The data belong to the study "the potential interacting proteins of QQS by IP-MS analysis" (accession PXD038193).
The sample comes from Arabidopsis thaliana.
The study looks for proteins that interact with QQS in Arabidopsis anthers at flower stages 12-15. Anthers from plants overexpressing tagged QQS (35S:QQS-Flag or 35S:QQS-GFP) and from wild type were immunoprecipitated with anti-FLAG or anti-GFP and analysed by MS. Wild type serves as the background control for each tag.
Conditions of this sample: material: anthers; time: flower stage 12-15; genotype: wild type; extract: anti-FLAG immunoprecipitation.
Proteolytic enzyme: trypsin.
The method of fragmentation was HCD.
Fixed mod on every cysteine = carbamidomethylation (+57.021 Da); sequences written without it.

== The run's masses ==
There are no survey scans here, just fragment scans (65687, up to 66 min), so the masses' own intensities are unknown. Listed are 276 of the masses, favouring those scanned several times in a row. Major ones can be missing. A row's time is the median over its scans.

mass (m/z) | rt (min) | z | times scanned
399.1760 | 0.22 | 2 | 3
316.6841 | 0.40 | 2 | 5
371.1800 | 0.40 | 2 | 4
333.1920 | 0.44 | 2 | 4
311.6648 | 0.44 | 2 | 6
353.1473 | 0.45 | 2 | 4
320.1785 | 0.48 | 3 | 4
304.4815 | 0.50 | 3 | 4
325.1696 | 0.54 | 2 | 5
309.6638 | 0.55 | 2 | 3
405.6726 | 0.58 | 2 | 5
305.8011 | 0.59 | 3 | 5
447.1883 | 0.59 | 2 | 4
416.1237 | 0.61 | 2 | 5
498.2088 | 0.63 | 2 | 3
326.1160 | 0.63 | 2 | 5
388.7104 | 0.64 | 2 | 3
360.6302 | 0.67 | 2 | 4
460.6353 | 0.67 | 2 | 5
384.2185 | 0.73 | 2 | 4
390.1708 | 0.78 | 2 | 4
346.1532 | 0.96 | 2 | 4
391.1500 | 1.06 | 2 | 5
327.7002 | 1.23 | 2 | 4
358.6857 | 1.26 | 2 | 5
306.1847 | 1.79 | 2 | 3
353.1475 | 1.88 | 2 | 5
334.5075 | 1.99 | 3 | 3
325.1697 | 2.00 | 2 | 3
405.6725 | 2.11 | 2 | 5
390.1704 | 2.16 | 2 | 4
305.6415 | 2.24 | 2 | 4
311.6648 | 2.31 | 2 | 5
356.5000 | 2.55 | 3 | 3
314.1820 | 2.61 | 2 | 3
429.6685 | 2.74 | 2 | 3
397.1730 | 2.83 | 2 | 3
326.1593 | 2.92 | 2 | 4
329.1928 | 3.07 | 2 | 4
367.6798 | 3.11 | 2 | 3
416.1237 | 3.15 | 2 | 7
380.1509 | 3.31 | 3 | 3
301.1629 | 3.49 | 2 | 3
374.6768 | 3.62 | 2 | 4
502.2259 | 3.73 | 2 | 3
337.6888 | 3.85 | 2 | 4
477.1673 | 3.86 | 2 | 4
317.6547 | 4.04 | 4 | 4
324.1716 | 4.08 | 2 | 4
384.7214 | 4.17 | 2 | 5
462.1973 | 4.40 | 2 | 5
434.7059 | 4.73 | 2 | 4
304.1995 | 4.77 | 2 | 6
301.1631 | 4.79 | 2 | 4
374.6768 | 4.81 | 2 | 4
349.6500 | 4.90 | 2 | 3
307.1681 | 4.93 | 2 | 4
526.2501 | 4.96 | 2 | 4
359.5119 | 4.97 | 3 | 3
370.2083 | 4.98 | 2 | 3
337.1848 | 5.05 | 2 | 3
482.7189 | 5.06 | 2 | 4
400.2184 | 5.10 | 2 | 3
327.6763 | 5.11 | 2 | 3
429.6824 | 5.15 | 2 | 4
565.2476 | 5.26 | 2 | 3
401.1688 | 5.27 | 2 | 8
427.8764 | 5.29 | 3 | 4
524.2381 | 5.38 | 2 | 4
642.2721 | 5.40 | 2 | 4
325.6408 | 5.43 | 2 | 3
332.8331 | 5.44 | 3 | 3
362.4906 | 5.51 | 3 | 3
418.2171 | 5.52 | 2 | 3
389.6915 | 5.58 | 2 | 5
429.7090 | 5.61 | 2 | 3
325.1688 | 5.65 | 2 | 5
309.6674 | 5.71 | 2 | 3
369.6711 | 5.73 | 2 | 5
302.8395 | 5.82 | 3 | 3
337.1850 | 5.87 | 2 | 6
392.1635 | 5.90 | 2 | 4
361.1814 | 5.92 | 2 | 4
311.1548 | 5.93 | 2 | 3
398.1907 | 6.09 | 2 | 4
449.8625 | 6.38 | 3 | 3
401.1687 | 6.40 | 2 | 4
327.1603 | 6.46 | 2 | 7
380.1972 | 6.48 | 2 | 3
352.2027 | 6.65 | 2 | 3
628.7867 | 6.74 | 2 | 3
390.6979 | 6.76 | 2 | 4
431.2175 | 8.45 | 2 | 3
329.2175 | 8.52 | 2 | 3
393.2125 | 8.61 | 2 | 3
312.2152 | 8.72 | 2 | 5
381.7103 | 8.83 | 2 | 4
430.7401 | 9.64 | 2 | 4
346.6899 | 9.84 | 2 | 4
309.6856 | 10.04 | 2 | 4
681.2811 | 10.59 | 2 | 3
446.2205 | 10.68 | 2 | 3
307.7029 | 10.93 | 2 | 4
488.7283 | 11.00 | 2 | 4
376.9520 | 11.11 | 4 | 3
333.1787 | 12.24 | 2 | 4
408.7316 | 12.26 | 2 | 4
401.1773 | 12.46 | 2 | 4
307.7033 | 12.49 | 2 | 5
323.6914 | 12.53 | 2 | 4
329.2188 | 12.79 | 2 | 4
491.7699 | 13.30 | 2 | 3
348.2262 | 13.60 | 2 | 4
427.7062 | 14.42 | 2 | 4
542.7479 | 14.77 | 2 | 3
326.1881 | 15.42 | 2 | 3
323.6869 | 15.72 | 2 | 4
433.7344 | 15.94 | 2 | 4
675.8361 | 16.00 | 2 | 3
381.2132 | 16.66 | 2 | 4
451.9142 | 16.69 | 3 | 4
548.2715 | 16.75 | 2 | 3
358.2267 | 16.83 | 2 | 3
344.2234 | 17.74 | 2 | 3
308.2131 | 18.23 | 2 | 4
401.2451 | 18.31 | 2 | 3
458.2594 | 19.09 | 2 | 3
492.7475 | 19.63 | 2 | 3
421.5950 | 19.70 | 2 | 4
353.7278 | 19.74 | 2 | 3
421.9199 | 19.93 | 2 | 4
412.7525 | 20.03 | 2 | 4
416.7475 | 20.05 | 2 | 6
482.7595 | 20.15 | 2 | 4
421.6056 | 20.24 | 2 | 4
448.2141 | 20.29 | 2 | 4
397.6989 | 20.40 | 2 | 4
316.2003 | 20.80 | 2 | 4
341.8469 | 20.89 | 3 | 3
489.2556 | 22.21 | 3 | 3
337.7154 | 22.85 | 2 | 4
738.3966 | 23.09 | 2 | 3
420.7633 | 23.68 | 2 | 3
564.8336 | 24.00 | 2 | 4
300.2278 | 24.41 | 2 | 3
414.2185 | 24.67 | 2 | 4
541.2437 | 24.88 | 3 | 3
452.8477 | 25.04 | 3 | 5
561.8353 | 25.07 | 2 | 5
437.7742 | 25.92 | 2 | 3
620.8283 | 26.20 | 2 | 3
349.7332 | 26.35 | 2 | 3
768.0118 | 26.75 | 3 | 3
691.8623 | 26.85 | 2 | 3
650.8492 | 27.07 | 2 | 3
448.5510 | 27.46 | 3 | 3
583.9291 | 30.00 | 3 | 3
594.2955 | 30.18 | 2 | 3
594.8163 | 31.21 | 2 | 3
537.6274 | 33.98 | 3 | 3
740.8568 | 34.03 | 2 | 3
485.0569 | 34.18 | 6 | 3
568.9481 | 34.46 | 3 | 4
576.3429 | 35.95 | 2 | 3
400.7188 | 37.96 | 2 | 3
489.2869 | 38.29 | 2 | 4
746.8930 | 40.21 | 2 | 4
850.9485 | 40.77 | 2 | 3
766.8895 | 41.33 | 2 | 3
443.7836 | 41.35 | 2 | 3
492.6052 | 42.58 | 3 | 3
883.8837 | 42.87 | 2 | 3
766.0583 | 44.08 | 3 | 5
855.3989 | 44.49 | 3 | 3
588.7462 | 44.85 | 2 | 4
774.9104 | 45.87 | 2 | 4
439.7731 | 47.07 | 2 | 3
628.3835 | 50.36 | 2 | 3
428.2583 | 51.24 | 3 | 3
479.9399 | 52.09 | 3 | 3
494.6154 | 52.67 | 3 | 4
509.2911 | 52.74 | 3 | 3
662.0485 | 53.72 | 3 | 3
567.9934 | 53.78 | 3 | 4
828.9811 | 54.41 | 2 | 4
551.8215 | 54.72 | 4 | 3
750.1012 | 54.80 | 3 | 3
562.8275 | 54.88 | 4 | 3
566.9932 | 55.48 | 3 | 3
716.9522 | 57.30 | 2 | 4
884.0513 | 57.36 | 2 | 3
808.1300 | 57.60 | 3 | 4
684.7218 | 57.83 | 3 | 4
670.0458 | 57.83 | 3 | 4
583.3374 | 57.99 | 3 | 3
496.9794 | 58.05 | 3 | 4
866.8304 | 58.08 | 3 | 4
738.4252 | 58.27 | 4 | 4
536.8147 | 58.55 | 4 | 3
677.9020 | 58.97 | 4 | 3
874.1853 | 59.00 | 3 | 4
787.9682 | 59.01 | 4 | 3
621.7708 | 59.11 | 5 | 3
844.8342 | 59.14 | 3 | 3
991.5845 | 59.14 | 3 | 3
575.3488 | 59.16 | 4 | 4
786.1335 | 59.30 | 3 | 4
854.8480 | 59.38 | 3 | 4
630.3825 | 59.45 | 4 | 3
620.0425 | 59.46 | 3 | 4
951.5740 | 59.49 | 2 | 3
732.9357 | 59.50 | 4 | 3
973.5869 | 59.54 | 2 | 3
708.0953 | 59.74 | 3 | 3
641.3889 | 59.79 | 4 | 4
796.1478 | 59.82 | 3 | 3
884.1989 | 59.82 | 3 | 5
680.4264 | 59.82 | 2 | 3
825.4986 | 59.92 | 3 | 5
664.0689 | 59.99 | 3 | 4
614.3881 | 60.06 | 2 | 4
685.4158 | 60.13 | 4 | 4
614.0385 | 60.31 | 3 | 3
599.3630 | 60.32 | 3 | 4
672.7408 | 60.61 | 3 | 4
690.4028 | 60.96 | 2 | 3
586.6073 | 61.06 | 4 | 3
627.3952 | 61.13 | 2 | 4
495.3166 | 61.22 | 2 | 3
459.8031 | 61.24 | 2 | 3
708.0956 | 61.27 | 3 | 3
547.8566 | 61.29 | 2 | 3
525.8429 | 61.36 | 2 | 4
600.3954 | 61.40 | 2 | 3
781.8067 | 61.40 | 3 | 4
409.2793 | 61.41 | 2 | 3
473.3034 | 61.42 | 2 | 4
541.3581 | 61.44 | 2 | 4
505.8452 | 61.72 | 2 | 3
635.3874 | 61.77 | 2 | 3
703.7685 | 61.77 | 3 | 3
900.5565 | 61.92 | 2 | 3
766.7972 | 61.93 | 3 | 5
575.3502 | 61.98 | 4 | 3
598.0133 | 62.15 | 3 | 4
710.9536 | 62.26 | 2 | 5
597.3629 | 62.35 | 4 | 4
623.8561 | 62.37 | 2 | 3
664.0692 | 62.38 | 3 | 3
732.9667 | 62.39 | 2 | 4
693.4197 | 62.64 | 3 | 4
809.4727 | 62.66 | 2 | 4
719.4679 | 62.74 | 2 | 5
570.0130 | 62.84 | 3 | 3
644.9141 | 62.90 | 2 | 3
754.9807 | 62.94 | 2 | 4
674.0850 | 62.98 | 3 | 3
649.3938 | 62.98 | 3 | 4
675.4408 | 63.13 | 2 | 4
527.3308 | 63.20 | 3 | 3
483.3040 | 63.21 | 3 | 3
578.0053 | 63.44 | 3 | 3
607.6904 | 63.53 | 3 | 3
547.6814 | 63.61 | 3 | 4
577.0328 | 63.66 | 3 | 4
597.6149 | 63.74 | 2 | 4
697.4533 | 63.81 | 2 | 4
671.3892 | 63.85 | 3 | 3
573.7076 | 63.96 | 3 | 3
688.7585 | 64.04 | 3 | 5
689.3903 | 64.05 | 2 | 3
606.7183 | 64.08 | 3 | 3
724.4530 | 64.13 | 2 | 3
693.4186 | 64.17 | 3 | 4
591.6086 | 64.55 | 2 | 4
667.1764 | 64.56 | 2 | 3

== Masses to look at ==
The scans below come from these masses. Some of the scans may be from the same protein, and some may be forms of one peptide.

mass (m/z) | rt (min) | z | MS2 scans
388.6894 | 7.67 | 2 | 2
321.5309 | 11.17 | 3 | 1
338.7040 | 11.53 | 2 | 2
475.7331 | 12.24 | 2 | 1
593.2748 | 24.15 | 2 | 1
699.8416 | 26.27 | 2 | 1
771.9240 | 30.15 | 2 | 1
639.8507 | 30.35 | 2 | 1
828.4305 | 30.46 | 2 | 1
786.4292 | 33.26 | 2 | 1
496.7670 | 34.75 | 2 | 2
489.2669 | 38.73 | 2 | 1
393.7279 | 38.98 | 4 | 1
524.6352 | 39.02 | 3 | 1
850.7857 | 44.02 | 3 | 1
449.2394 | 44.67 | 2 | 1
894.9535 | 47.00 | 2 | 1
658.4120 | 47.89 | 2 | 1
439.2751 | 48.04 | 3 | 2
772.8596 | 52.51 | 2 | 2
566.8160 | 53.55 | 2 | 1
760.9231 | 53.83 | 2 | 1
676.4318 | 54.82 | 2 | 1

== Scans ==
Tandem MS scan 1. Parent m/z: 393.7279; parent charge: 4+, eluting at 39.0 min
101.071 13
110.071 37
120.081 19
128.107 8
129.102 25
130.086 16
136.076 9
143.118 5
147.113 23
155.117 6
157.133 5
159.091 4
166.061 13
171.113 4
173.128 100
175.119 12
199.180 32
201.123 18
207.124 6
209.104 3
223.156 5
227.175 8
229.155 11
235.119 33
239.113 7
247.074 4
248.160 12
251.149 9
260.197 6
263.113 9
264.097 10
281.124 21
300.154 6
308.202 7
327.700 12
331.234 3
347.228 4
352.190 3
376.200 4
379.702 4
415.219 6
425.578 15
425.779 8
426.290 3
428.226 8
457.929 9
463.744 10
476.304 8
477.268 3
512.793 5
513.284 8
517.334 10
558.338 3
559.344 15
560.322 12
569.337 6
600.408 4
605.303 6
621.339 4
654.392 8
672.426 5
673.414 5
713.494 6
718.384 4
Assignments:
| m/z | ion |
|---|---|
| 173.128 | a2 |
| 110.071 | immonium H |
| 235.119 | PH internal |
| 129.102 | y1-18 |
| 147.113 | y1 |
| 201.123 | b2 |
| 130.086 | y1-17 |
| 425.578 | y12^3 |
| 327.700 | y6^2 |
| 248.160 | y2 |
| 517.334 | y5 |
| 457.929 | y13^3 |
| 251.149 | HL internal |
| 654.392 | y6 |
| 300.154 | LAD internal |
| 207.124 | PH-28 internal |
| 569.337 | y11^2 |
| 605.303 | PHLADA internal |
| 143.118 | AV-28 internal |
| 512.793 | y10^2 |
| 223.156 | HL-28 internal |
| 347.228 | y3 |
| 376.200 | b11^3 |
| 171.113 | AV internal |
| 477.268 | y9^2 |
| 209.104 | HA internal |
Shortlist:
#1 TVPHLADAIHAVVTK, 99%

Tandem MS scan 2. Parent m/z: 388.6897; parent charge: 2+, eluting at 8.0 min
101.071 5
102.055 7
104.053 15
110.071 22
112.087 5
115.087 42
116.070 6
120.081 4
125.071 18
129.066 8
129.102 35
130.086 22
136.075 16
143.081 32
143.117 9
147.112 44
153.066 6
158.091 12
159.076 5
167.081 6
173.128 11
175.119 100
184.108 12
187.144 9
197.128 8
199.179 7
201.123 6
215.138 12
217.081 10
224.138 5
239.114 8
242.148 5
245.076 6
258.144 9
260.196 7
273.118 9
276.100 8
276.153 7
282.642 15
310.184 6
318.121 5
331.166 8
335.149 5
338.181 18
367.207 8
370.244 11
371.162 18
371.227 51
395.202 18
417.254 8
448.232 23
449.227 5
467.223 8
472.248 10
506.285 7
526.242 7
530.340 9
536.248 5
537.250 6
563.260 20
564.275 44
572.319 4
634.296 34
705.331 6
Assignments:
| m/z | ion |
|---|---|
| 175.119 | y1 |
| 115.087 | a2 |
| 634.296 | y5 |
| 143.081 | b2 |
| 448.232 | y3 |
| 563.260 | y4 |
| 125.071 | b2-18 |
| 158.091 | y1-17 |
| 705.331 | y6 |
| 335.149 | y2 |
| 112.087 | immonium R-17 |
| 318.121 | y2-17 |
Shortlist:
#1 AAADLCR, 99%

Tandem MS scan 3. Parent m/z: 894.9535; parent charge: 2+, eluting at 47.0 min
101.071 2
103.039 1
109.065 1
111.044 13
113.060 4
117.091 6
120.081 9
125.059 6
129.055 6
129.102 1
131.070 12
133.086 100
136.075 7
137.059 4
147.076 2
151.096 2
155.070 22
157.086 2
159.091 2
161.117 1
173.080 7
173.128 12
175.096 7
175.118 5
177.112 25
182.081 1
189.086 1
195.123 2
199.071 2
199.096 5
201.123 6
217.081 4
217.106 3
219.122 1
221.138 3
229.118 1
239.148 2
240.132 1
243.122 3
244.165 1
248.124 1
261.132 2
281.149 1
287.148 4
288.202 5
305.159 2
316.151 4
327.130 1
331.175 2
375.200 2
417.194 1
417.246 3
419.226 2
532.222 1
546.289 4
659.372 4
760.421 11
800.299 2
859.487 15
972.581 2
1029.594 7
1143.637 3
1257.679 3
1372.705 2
Assignments:
| m/z | ion |
|---|---|
| 859.487 | y7 |
| 173.128 | a2 |
| 760.421 | y6 |
| 1029.594 | y9 |
| 201.123 | b2 |
| 175.118 | y1 |
| 288.202 | y2 |
| 546.289 | y4 |
| 316.151 | b3 |
| 659.372 | y5 |
| 1143.637 | y10 |
| 417.246 | y3 |
| 1257.679 | y11 |
| 1372.705 | y12 |
| 800.299 | b8-17 |
| 532.222 | b5 |
| 417.194 | b4 |
Shortlist:
#1 SLDTDNNGIVTLEELR, 99%

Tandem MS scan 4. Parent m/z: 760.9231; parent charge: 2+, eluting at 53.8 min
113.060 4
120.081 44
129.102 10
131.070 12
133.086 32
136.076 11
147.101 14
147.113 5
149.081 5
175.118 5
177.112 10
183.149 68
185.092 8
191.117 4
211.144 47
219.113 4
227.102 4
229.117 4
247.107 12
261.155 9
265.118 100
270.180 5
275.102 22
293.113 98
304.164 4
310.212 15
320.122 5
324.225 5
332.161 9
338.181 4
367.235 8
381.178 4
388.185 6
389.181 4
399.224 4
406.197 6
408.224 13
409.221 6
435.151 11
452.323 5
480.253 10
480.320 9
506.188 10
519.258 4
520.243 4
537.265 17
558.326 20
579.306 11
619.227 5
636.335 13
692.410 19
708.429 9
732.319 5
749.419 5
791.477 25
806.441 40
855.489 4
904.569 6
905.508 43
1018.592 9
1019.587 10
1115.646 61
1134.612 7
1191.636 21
Assignments:
| m/z | ion |
|---|---|
| 265.118 | a2 |
| 293.113 | b2 |
| 183.149 | LP-28 internal |
| 1115.646 | y10 |
| 211.144 | LP internal |
| 120.081 | immonium F |
| 905.508 | y8 |
| 806.441 | y7 |
| 275.102 | b2-18 |
| 558.326 | y10^2 |
| 537.265 | y4 |
| 310.212 | PIV internal |
| 408.224 | y3 |
| 636.335 | y5 |
| 136.076 | immonium Y |
| 129.102 | y1-18 |
| 1019.587 | y9+i |
| 1018.592 | y9 |
| 261.155 | y2 |
| 480.320 | PIVGL internal |
| 367.235 | PIVG internal |
| 406.197 | b3 |
| 388.185 | b3-18 |
| 749.419 | y6 |
| 270.180 | IVG internal |
| 147.113 | y1 |
| 519.258 | y4-18 |
| 520.243 | y4-17 |
| 399.224 | GLVE internal |
| 229.117 | VE internal |
Shortlist:
#1 EYLPIVGLVEFNK, 99%

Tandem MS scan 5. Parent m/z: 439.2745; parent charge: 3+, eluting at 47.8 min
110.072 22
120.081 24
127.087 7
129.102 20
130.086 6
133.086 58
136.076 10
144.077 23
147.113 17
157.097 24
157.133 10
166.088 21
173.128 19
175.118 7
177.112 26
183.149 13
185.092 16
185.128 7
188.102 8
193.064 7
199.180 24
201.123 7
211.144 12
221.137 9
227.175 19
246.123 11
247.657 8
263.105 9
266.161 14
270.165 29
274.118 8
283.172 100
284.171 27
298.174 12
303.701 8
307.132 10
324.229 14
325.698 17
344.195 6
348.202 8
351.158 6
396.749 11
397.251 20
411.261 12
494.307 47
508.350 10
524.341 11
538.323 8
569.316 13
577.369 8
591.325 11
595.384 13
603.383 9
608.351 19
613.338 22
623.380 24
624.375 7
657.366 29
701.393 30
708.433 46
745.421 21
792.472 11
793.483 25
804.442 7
Assignments:
| m/z | ion |
|---|---|
| 494.307 | y4 |
| 284.171 | y2 |
| 157.097 | a2 |
| 110.072 | immonium H |
| 129.102 | y1-18 |
| 397.251 | y3 |
| 608.351 | y5 |
| 147.113 | y1 |
| 185.092 | b2 |
| 324.229 | PLL internal |
| 266.161 | y2-18 |
| 595.384 | b6 |
| 298.174 | b3 |
| 411.261 | b4 |
| 591.325 | y5-17 |
| 524.341 | b5 |
| 792.472 | y7 |
| 508.350 | PLLLA internal |
| 247.657 | y4^2 |
| 348.202 | PIH internal |
| 577.369 | b6-18 |
| 130.086 | y1-17 |
Shortlist:
#1 SPLLLALNPIHK, 99%

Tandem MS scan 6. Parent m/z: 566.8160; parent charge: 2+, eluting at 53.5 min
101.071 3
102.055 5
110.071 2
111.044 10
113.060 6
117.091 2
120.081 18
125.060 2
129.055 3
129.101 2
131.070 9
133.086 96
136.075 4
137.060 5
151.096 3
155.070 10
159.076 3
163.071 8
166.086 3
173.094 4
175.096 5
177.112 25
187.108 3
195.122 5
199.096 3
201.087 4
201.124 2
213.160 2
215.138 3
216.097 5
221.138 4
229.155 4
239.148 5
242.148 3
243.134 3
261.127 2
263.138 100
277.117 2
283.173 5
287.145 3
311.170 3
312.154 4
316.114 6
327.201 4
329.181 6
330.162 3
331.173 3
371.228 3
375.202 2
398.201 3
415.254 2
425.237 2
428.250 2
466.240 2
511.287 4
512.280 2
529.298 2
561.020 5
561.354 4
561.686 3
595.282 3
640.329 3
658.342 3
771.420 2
Assignments:
| m/z | ion |
|---|---|
| 263.138 | y2 |
| 120.081 | immonium F |
| 329.181 | LSQ internal |
| 102.055 | immonium E |
| 312.154 | b3-18 |
| 658.342 | b6 |
| 243.134 | b2 |
| 640.329 | b6-18 |
| 215.138 | a2 |
| 330.162 | b3 |
| 166.086 | y1 |
| 101.071 | immonium Q |
| 311.170 | LSQ-18 internal |
| 428.250 | SQLV internal |
| 771.420 | b7 |
| 425.237 | b4-18 |
| 512.280 | b5-18 |
Shortlist:
#1 IESLSQLVPF, 99%

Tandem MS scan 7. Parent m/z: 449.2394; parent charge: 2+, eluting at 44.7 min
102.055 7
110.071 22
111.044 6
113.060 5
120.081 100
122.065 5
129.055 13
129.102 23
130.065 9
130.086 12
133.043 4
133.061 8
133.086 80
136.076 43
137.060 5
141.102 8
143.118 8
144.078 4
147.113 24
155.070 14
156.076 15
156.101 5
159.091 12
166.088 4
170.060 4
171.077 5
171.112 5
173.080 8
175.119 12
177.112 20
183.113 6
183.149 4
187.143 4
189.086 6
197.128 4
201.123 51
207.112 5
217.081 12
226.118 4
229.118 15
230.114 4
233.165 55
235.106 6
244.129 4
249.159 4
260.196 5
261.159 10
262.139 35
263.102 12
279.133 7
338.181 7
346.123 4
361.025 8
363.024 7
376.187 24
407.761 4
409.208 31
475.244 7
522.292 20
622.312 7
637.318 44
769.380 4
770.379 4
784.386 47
Assignments:
| m/z | ion |
|---|---|
| 120.081 | immonium F |
| 233.165 | a2 |
| 201.123 | DL-28 internal |
| 784.386 | y6 |
| 637.318 | y5 |
| 262.139 | y2 |
| 409.208 | y3 |
| 376.187 | b3 |
| 147.113 | y1 |
| 129.102 | y1-18 |
| 522.292 | y4 |
| 229.118 | DL internal |
| 263.102 | FD internal |
| 130.086 | y1-17 |
| 261.159 | b2 |
| 235.106 | FD-28 internal |
| 244.129 | y2-18 |
Shortlist:
#1 IFDLFDK, 50%
#2 LFDLFDK, 50%

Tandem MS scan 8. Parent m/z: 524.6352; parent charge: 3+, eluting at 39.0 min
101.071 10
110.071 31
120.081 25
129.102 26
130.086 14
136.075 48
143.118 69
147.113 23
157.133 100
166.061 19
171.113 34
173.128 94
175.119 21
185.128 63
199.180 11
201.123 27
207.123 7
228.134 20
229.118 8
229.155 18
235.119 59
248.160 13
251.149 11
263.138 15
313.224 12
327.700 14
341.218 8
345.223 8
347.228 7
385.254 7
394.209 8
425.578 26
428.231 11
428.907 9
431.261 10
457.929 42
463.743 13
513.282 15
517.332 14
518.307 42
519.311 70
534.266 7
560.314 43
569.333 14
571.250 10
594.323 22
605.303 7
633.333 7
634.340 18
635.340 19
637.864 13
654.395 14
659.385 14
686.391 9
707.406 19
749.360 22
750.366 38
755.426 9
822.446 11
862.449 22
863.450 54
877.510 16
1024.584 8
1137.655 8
The same neutral mass as scan 1, in a different charge state and at about the same time. Recurring here: that scan's y2, y3, y5, y6, y6^2, y11^2, y12^3 and y13^3.
Assignments:
| m/z | ion |
|---|---|
| 173.128 | a2 |
| 457.929 | y13^3 |
| 110.071 | immonium H |
| 201.123 | b2 |
| 425.578 | y12^3 |
| 129.102 | y1-18 |
| 147.113 | y1 |
| 130.086 | y1-17 |
| 654.395 | y6 |
| 327.700 | y6^2 |
| 517.332 | y5 |
| 569.333 | y11^2 |
| 248.160 | y2 |
| 637.864 | y12^2 |
| 686.391 | y13^2 |
| 1024.584 | y10 |
| 1137.655 | y11 |
| 394.209 | b8-18^2 |
| 347.228 | y3 |
| 605.303 | PHLADA internal |
| 534.266 | PHLAD internal |
Shortlist:
#1 TVPHLADAIHAVVTK, 99%

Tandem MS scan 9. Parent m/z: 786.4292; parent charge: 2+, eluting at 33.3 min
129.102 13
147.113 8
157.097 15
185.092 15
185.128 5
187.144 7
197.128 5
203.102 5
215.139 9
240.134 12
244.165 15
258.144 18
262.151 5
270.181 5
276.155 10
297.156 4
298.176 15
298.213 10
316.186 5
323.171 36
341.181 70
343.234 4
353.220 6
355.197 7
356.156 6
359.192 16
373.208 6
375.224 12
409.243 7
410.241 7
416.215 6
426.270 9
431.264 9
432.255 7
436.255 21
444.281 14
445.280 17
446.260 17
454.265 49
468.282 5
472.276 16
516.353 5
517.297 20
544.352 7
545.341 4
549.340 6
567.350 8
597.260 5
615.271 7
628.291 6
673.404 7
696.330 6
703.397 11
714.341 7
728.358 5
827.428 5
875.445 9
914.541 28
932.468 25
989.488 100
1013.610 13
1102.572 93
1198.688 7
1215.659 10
Assignments:
| m/z | ion |
|---|---|
| 914.541 | y9 |
| 1013.610 | y10 |
| 673.404 | y6 |
| 432.255 | y4 |
| 1198.688 | y12 |
| 356.156 | b5-18 |
| 262.151 | y2 |
| 545.341 | y5 |
Shortlist:
#1 GGGTTGQVGAIQLGISR, 90%
Probable co-eluting peptide: GVTTIIGGGDSVAAVEK [z=2] - y1 147.113, b2 157.097, b3 258.144, y2 276.155, b4 359.192, y3 375.224, y4 446.260, b5 472.276, y5 517.297, y7 703.397, y9 875.445, y10 932.468, y11 989.488, y12 1102.572, y13 1215.659

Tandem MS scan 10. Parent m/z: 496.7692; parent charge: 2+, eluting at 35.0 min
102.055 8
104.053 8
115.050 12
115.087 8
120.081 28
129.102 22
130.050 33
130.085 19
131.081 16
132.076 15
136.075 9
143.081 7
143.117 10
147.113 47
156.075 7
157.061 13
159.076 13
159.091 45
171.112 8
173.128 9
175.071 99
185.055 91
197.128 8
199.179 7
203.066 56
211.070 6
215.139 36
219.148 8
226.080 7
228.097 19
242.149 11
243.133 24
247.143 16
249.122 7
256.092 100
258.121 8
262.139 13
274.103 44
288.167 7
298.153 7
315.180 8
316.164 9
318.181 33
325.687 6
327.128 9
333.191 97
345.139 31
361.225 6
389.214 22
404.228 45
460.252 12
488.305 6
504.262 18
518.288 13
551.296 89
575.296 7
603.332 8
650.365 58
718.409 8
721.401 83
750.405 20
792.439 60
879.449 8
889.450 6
Assignments:
| m/z | ion |
|---|---|
| 147.113 | y1 |
| 215.139 | a2 |
| 120.081 | immonium F |
| 243.133 | b2 |
| 129.102 | y1-18 |
| 750.405 | y6 |
| 130.085 | y1-17 |
| 504.262 | y4 |
| 262.139 | y2 |
| 102.055 | immonium E |
| 879.449 | y7 |
| 603.332 | y5 |
Shortlist:
#1 LEFVLEDK, 90%
Probable co-eluting peptide: DSAAVFAWK [z=2] - b2 203.066, b3 274.103, y2 333.191, b4 345.139, y3 404.228, y4 551.296, y5 650.365, y6 721.401, y7 792.439

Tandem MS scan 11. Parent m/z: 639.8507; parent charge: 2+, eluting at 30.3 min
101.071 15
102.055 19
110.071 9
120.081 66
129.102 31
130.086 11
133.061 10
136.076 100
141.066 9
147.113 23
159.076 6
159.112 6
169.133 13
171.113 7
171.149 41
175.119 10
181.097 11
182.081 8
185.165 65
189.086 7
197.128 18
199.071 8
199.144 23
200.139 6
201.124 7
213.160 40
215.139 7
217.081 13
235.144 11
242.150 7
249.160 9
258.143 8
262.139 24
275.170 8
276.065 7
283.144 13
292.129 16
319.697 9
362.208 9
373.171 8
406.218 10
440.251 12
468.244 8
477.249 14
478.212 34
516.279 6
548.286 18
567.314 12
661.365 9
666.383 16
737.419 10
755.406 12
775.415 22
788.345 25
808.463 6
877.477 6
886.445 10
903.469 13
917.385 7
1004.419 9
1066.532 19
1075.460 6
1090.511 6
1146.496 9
Assignments:
| m/z | ion |
|---|---|
| 136.076 | immonium Y |
| 185.165 | a2 |
| 213.160 | b2 |
| 129.102 | y1-18 |
| 147.113 | y1 |
| 775.415 | y7 |
| 1066.532 | y9 |
| 548.286 | y5 |
| 101.071 | immonium Q |
| 477.249 | y4 |
| 903.469 | y8 |
| 130.086 | y1-17 |
| 886.445 | y8-17 |
| 661.365 | y6 |
| 258.143 | y2-17 |
| 275.170 | y2 |
Shortlist:
#1 VLYQNLAAMQK, 99%

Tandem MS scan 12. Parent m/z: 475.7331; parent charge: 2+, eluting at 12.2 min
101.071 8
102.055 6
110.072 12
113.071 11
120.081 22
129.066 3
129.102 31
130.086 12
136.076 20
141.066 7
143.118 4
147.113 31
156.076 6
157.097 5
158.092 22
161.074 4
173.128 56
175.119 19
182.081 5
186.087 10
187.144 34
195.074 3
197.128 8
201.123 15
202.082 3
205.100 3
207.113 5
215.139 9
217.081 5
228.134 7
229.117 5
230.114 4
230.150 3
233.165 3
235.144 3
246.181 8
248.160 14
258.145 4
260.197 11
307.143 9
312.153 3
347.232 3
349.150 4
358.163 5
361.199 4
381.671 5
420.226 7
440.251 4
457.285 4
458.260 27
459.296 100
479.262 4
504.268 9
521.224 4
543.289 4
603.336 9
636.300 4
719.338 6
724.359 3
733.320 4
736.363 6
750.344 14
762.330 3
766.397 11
Assignments:
| m/z | ion |
|---|---|
| 173.128 | a2 |
| 129.102 | y1-18 |
| 147.113 | y1 |
| 201.123 | b2 |
| 750.344 | y6 |
| 130.086 | y1-17 |
| 307.143 | y2 |
| 420.226 | y3 |
| 102.055 | immonium E |
| 636.300 | y5 |
| 733.320 | y6-17 |
Shortlist:
#1 SLNSELCK, 99%

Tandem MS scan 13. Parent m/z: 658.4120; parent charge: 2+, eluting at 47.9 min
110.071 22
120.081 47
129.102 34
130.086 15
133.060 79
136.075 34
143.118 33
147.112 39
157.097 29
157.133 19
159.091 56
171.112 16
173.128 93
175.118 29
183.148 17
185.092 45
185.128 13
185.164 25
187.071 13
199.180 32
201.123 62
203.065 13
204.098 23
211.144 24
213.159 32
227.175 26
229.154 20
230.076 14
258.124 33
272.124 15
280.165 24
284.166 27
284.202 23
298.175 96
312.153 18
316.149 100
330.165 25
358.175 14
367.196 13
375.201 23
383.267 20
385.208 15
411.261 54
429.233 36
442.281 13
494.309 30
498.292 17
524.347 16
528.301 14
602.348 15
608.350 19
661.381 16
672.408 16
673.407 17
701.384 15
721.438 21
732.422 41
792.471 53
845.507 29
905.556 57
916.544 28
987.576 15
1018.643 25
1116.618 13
The same neutral mass as scan 5, in a different charge state and at about the same time. The peaks in common include that scan's b2, b3, b4, b5, y1, y4, y5 and y7.
Assignments:
| m/z | ion |
|---|---|
| 298.175 | b3 |
| 905.556 | y8 |
| 411.261 | b4 |
| 792.471 | y7 |
| 185.092 | b2 |
| 147.112 | y1 |
| 129.102 | y1-18 |
| 494.309 | y4 |
| 157.097 | a2 |
| 1018.643 | y9 |
| 280.165 | b3-18 |
| 110.071 | immonium H |
| 721.438 | y6 |
| 383.267 | a4 |
| 608.350 | y5 |
| 524.347 | b5 |
| 130.086 | y1-17 |
Shortlist:
#1 SPLLLALNPIHK, 99%

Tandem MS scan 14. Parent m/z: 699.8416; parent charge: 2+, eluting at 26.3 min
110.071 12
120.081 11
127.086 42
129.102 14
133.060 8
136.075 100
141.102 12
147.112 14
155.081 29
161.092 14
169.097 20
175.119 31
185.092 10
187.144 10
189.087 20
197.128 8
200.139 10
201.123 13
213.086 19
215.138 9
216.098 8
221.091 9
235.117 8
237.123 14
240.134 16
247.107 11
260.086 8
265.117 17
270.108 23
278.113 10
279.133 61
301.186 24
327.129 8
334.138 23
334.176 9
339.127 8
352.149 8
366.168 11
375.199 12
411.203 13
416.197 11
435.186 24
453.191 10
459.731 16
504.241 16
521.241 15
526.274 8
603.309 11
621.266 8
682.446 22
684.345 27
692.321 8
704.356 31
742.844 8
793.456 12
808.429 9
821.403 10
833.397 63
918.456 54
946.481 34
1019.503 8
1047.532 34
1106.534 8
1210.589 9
Assignments:
| m/z | ion |
|---|---|
| 136.075 | immonium Y |
| 833.397 | y7 |
| 1047.532 | y9 |
| 946.481 | y8 |
| 704.356 | y6 |
| 175.119 | y1 |
| 435.186 | b4-18 |
| 334.138 | b3-18 |
| 189.087 | b2 |
| 504.241 | y4 |
| 161.092 | a2 |
| 375.199 | y3 |
| 603.309 | y5 |
| 1210.589 | y10 |
| 352.149 | b3 |
Shortlist:
#1 TSYTIETVEAER, 99%

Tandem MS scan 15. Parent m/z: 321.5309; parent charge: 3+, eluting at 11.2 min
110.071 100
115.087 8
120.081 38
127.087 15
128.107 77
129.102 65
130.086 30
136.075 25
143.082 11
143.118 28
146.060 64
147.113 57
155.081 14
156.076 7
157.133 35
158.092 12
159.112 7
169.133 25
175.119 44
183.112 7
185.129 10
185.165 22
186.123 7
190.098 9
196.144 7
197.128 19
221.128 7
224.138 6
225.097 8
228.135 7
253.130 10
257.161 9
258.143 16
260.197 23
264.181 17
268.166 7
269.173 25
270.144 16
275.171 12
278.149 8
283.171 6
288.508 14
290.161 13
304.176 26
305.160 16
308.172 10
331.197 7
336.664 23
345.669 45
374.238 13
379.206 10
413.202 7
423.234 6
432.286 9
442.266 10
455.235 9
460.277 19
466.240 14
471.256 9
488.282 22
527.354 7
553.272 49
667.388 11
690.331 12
Assignments:
| m/z | ion |
|---|---|
| 110.071 | immonium H |
| 129.102 | y1-18 |
| 147.113 | y1 |
| 130.086 | y1-17 |
| 169.133 | a2 |
| 197.128 | b2 |
| 288.508 | y8^3 |
| 667.388 | y6 |
| 455.235 | y4 |
| 186.123 | y2-18 |
Shortlist:
#1 VPVLVHNGK, 95%

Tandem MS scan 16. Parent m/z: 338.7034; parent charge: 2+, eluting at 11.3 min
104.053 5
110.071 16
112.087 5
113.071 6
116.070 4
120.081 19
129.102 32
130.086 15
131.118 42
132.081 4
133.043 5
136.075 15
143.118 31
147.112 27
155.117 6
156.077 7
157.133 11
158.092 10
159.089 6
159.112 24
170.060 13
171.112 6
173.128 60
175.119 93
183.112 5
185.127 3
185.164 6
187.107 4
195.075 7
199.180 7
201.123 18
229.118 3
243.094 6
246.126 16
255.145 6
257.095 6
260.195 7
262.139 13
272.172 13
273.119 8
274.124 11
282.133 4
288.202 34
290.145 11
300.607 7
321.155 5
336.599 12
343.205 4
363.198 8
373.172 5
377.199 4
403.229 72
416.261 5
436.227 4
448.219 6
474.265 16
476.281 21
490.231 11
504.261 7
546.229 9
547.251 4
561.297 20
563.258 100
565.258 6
Assignments: no assignments
Shortlist: no confident match

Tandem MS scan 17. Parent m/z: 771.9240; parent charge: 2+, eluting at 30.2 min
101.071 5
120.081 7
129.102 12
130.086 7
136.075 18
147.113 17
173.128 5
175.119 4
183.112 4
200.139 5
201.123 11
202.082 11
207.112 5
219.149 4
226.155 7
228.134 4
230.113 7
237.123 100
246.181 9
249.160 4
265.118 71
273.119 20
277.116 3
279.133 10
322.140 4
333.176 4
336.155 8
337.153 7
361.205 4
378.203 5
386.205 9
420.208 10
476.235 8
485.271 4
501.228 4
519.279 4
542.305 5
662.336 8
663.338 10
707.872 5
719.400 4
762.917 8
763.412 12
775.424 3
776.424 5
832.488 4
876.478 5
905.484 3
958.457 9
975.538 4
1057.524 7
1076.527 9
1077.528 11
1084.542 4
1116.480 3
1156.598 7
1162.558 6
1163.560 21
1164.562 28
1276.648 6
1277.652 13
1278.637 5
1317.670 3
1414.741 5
Assignments:
| m/z | ion |
|---|---|
| 147.113 | y1 |
| 129.102 | y1-18 |
| 763.412 | prec-17^2 |
| 420.208 | y4 |
| 762.917 | prec-18^2 |
| 226.155 | b2 |
| 130.086 | y1-17 |
| 707.872 | y13^2 |
| 101.071 | immonium Q |
| 1414.741 | y13 |
| 333.176 | y3 |
| 519.279 | y5 |
| 719.400 | y7 |
| 832.488 | y8 |
Shortlist:
#1 KPEDLQLSIVSGEK, 90%

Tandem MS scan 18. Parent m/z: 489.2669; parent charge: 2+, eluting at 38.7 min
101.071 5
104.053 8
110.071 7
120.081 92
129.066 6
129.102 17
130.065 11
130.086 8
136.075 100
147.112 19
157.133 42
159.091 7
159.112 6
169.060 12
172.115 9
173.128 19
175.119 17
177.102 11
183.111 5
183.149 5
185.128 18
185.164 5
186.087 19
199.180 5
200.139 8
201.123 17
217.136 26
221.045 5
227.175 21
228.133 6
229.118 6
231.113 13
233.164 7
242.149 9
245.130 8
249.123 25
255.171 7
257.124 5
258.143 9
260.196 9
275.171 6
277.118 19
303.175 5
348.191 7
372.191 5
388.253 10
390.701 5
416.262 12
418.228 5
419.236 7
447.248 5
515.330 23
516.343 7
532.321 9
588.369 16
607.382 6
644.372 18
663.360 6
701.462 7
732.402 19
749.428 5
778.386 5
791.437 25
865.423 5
Assignments:
| m/z | ion |
|---|---|
| 120.081 | immonium F |
| 217.136 | a2 |
| 732.402 | y6 |
| 175.119 | y1 |
| 532.321 | y4 |
| 245.130 | b2 |
| 104.053 | immonium M |
| 419.236 | y3 |
Shortlist:
#1 MLAEIFPR at M+1, 45%
#2 M(ox)LESLIQK, 15%
#3 something unlisted, 40%

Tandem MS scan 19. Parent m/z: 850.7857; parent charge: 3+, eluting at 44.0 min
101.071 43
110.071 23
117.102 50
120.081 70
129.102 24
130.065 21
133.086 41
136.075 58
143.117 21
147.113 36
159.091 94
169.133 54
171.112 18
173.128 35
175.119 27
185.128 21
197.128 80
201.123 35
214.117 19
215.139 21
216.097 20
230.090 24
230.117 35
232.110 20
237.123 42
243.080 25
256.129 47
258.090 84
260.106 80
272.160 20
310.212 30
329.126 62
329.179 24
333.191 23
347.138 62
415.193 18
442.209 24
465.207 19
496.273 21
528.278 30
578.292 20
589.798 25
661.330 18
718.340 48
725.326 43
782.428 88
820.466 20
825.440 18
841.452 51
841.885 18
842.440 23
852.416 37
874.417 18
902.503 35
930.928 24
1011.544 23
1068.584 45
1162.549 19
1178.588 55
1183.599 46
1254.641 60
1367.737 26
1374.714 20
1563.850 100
Assignments:
| m/z | ion |
|---|---|
| 1563.850 | y16 |
| 782.428 | y16^2 |
| 260.106 | b2 |
| 347.138 | b3 |
| 329.126 | b3-18 |
| 1254.641 | y13 |
| 841.452 | y8 |
| 1068.584 | y11 |
| 101.071 | immonium Q |
| 147.113 | y1 |
| 310.212 | IPV internal |
| 1367.737 | b14 |
| 442.209 | b4-18 |
| 129.102 | y1-18 |
| 110.071 | immonium H |
| 496.273 | PVIAD internal |
| 232.110 | a2 |
| 272.160 | SIA internal |
Shortlist:
#1 VCSIAAQSGIPVIADGGISNSGHIVK, 90%

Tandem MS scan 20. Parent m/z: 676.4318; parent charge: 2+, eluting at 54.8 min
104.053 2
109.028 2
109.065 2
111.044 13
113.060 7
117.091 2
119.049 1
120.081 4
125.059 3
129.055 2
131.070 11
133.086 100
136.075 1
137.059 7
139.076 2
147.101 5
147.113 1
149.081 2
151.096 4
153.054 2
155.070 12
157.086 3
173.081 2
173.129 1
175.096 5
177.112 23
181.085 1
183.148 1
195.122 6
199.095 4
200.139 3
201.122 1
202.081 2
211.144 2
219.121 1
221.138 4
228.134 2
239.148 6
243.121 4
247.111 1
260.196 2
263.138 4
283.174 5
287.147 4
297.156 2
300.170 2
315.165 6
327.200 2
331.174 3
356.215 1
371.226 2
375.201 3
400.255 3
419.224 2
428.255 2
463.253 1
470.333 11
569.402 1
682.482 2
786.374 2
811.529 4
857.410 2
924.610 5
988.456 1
Assignments:
| m/z | ion |
|---|---|
| 470.333 | y4 |
| 315.165 | b3 |
| 924.610 | y8 |
| 811.529 | y7 |
| 400.255 | a4 |
| 297.156 | b3-18 |
| 428.255 | b4 |
| 260.196 | y2 |
| 682.482 | y6 |
| 173.129 | a2 |
| 201.122 | b2 |
| 569.402 | y5 |
| 147.113 | y1 |
Shortlist:
#1 ISNILELVPIIK, 90%

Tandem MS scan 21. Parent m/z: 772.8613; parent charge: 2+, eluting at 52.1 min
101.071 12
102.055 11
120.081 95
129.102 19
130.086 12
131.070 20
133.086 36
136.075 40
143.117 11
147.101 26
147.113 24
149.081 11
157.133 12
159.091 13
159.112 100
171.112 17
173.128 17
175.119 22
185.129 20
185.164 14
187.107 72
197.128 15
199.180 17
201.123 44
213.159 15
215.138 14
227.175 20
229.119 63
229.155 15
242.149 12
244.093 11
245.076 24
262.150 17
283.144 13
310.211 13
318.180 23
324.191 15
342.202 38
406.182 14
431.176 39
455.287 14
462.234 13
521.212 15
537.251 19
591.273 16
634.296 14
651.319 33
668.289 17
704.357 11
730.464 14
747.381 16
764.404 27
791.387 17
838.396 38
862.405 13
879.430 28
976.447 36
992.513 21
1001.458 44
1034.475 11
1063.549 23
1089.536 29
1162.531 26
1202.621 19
Assignments:
| m/z | ion |
|---|---|
| 159.112 | a2 |
| 187.107 | b2 |
| 1001.458 | y8 |
| 136.075 | immonium Y |
| 431.176 | b4 |
| 838.396 | y7 |
| 147.113 | y1 |
| 129.102 | y1-18 |
| 537.251 | y4 |
| 668.289 | y5 |
| 229.155 | y2-17 |
| 130.086 | y1-17 |
| 102.055 | immonium E |
Shortlist:
#1 SVEDIYGLMCMVK, 99%

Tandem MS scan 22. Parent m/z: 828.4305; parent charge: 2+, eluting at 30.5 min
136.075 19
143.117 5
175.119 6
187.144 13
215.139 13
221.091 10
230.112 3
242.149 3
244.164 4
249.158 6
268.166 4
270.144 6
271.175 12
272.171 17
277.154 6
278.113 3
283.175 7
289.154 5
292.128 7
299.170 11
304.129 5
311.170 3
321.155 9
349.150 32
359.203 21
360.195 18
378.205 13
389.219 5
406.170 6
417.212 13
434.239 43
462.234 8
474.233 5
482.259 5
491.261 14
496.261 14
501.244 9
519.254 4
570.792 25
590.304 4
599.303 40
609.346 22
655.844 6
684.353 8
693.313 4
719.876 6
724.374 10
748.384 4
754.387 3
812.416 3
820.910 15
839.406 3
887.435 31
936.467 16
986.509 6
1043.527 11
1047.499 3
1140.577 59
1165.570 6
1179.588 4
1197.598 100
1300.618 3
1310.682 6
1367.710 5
Assignments:
| m/z | ion |
|---|---|
| 136.075 | immonium Y |
| 360.195 | b3-18 |
| 936.467 | y8 |
| 378.205 | b3 |
| 187.144 | a2 |
| 215.139 | b2 |
| 1165.570 | y10 |
| 244.164 | y2 |
| 839.406 | y7 |
| 1047.499 | y9-17 |
Shortlist:
#1 TIYITQPTWGNHPK, 90%

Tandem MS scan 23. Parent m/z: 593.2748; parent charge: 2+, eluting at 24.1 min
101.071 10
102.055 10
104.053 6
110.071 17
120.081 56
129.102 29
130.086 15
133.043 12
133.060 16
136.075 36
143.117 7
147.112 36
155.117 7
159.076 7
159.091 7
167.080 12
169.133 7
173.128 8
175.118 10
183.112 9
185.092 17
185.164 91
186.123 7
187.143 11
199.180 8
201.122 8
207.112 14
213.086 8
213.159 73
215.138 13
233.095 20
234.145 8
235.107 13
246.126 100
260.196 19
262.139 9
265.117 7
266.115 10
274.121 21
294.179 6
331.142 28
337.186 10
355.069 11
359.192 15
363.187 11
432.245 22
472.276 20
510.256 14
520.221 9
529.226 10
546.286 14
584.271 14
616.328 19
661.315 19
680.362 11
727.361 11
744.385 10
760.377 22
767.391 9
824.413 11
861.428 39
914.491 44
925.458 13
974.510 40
Assignments:
| m/z | ion |
|---|---|
| 120.081 | immonium F |
| 147.112 | y1 |
| 129.102 | y1-18 |
| 233.095 | a2 |
| 130.086 | y1-17 |
| 510.256 | y4 |
| 584.271 | prec-18^2 |
| 925.458 | y9 |
| 363.187 | y3 |
| 824.413 | y8 |
| 680.362 | y6 |
| 102.055 | a1 |
| 262.139 | y2 |
| 767.391 | y7 |
| 104.053 | immonium M |
Shortlist:
#1 EMTGSGIFTDK, 99%
Probable co-eluting peptide: VLLTVDNPTSK [z=2] - b2 213.159, y2 234.145, y4 432.245, y5 546.286, y6 661.315, y7 760.377, y8 861.428, y9 974.510

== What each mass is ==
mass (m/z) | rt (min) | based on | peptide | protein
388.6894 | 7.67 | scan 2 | AAADLCR | CPK3
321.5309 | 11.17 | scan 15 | VPVLVHNGK | GSTU5 (or a close relative)
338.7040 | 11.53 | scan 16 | not assigned | -
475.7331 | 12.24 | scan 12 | SLNSELCK | T21E18.2
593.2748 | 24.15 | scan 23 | EMTGSGIFTDK | hypothetical protein (A0A7G2FB81)
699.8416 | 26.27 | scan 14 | TSYTIETVEAER | CSN6A (or a close relative)
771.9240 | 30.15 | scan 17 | KPEDLQLSIVSGEK | TIF3A1
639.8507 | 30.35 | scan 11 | VLYQNLAAMQK | CSN6A
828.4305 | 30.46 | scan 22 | TIYITQPTWGNHPK | ASP3
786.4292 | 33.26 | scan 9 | GGGTTGQVGAIQLGISR | RPS9M
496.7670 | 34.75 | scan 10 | LEFVLEDK | IMPDH
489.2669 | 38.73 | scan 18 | MLAEIFPR at M+1 (only a guess) | T21E18.2, if the peptide is right
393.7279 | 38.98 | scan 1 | TVPHLADAIHAVVTK | ASP3
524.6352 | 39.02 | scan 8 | TVPHLADAIHAVVTK | ASP3
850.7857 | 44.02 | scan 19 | VCSIAAQSGIPVIADGGISNSGHIVK | IMPDH
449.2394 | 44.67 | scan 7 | IFDLFDK (I or L uncertain) | CML42
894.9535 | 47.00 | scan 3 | SLDTDNNGIVTLEELR | CPK3
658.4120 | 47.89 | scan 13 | SPLLLALNPIHK | GSTU5
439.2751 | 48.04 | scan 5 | SPLLLALNPIHK | GSTU5
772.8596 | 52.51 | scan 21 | SVEDIYGLMCMVK | TIF3A1
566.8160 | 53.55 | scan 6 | IESLSQLVPF | TIF3A1
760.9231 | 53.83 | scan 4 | EYLPIVGLVEFNK | ASP3
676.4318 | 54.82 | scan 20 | ISNILELVPIIK | T21E18.2

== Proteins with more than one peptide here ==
- Scans 1, 4, 8 and 22: 3 peptides of Aspartate aminotransferase 3, chloroplastic (ASP3, P46644). These scans cover residues 112-124, 170-183 and 433-447 of its 449 residues.
- Scans 2 and 3: 2 peptides of Calcium-dependent protein kinase 3 (CPK3, Q42479). These scans cover residues 178-184 and 390-405 of its 529 residues.
- Scans 5, 13 and 15: 2 peptides of Glutathione S-transferase U5 (GSTU5, P46421). These scans cover residues 43-54 and 56-64 of its 224 residues. 1 of the peptides could also come from a close relative.
- Scans 6, 17 and 21: 3 peptides of Eukaryotic translation initiation factor 3 subunit A (TIF3A1, Q9LD55). These scans cover residues 124-137, 253-265 and 467-476 of its 987 residues.
- Scans 10 and 19: 2 peptides of Inosine-5'-monophosphate dehydrogenase 1 (IMPDH, P47996). These scans cover residues 186-193 and 341-366 of its 503 residues.
- Scans 11 and 14: 2 peptides of COP9 signalosome complex subunit 6a (CSN6A, Q8W206). These scans cover residues 176-187 and 228-238 of its 317 residues. 1 of the peptides could also come from a close relative.
- Scans 12 and 20: 2 peptides of T21E18.2 protein (T21E18.2, Q9LNE9). These scans cover residues 547-554 and 695-706 of its 1628 residues. Scan 18 may belong here too.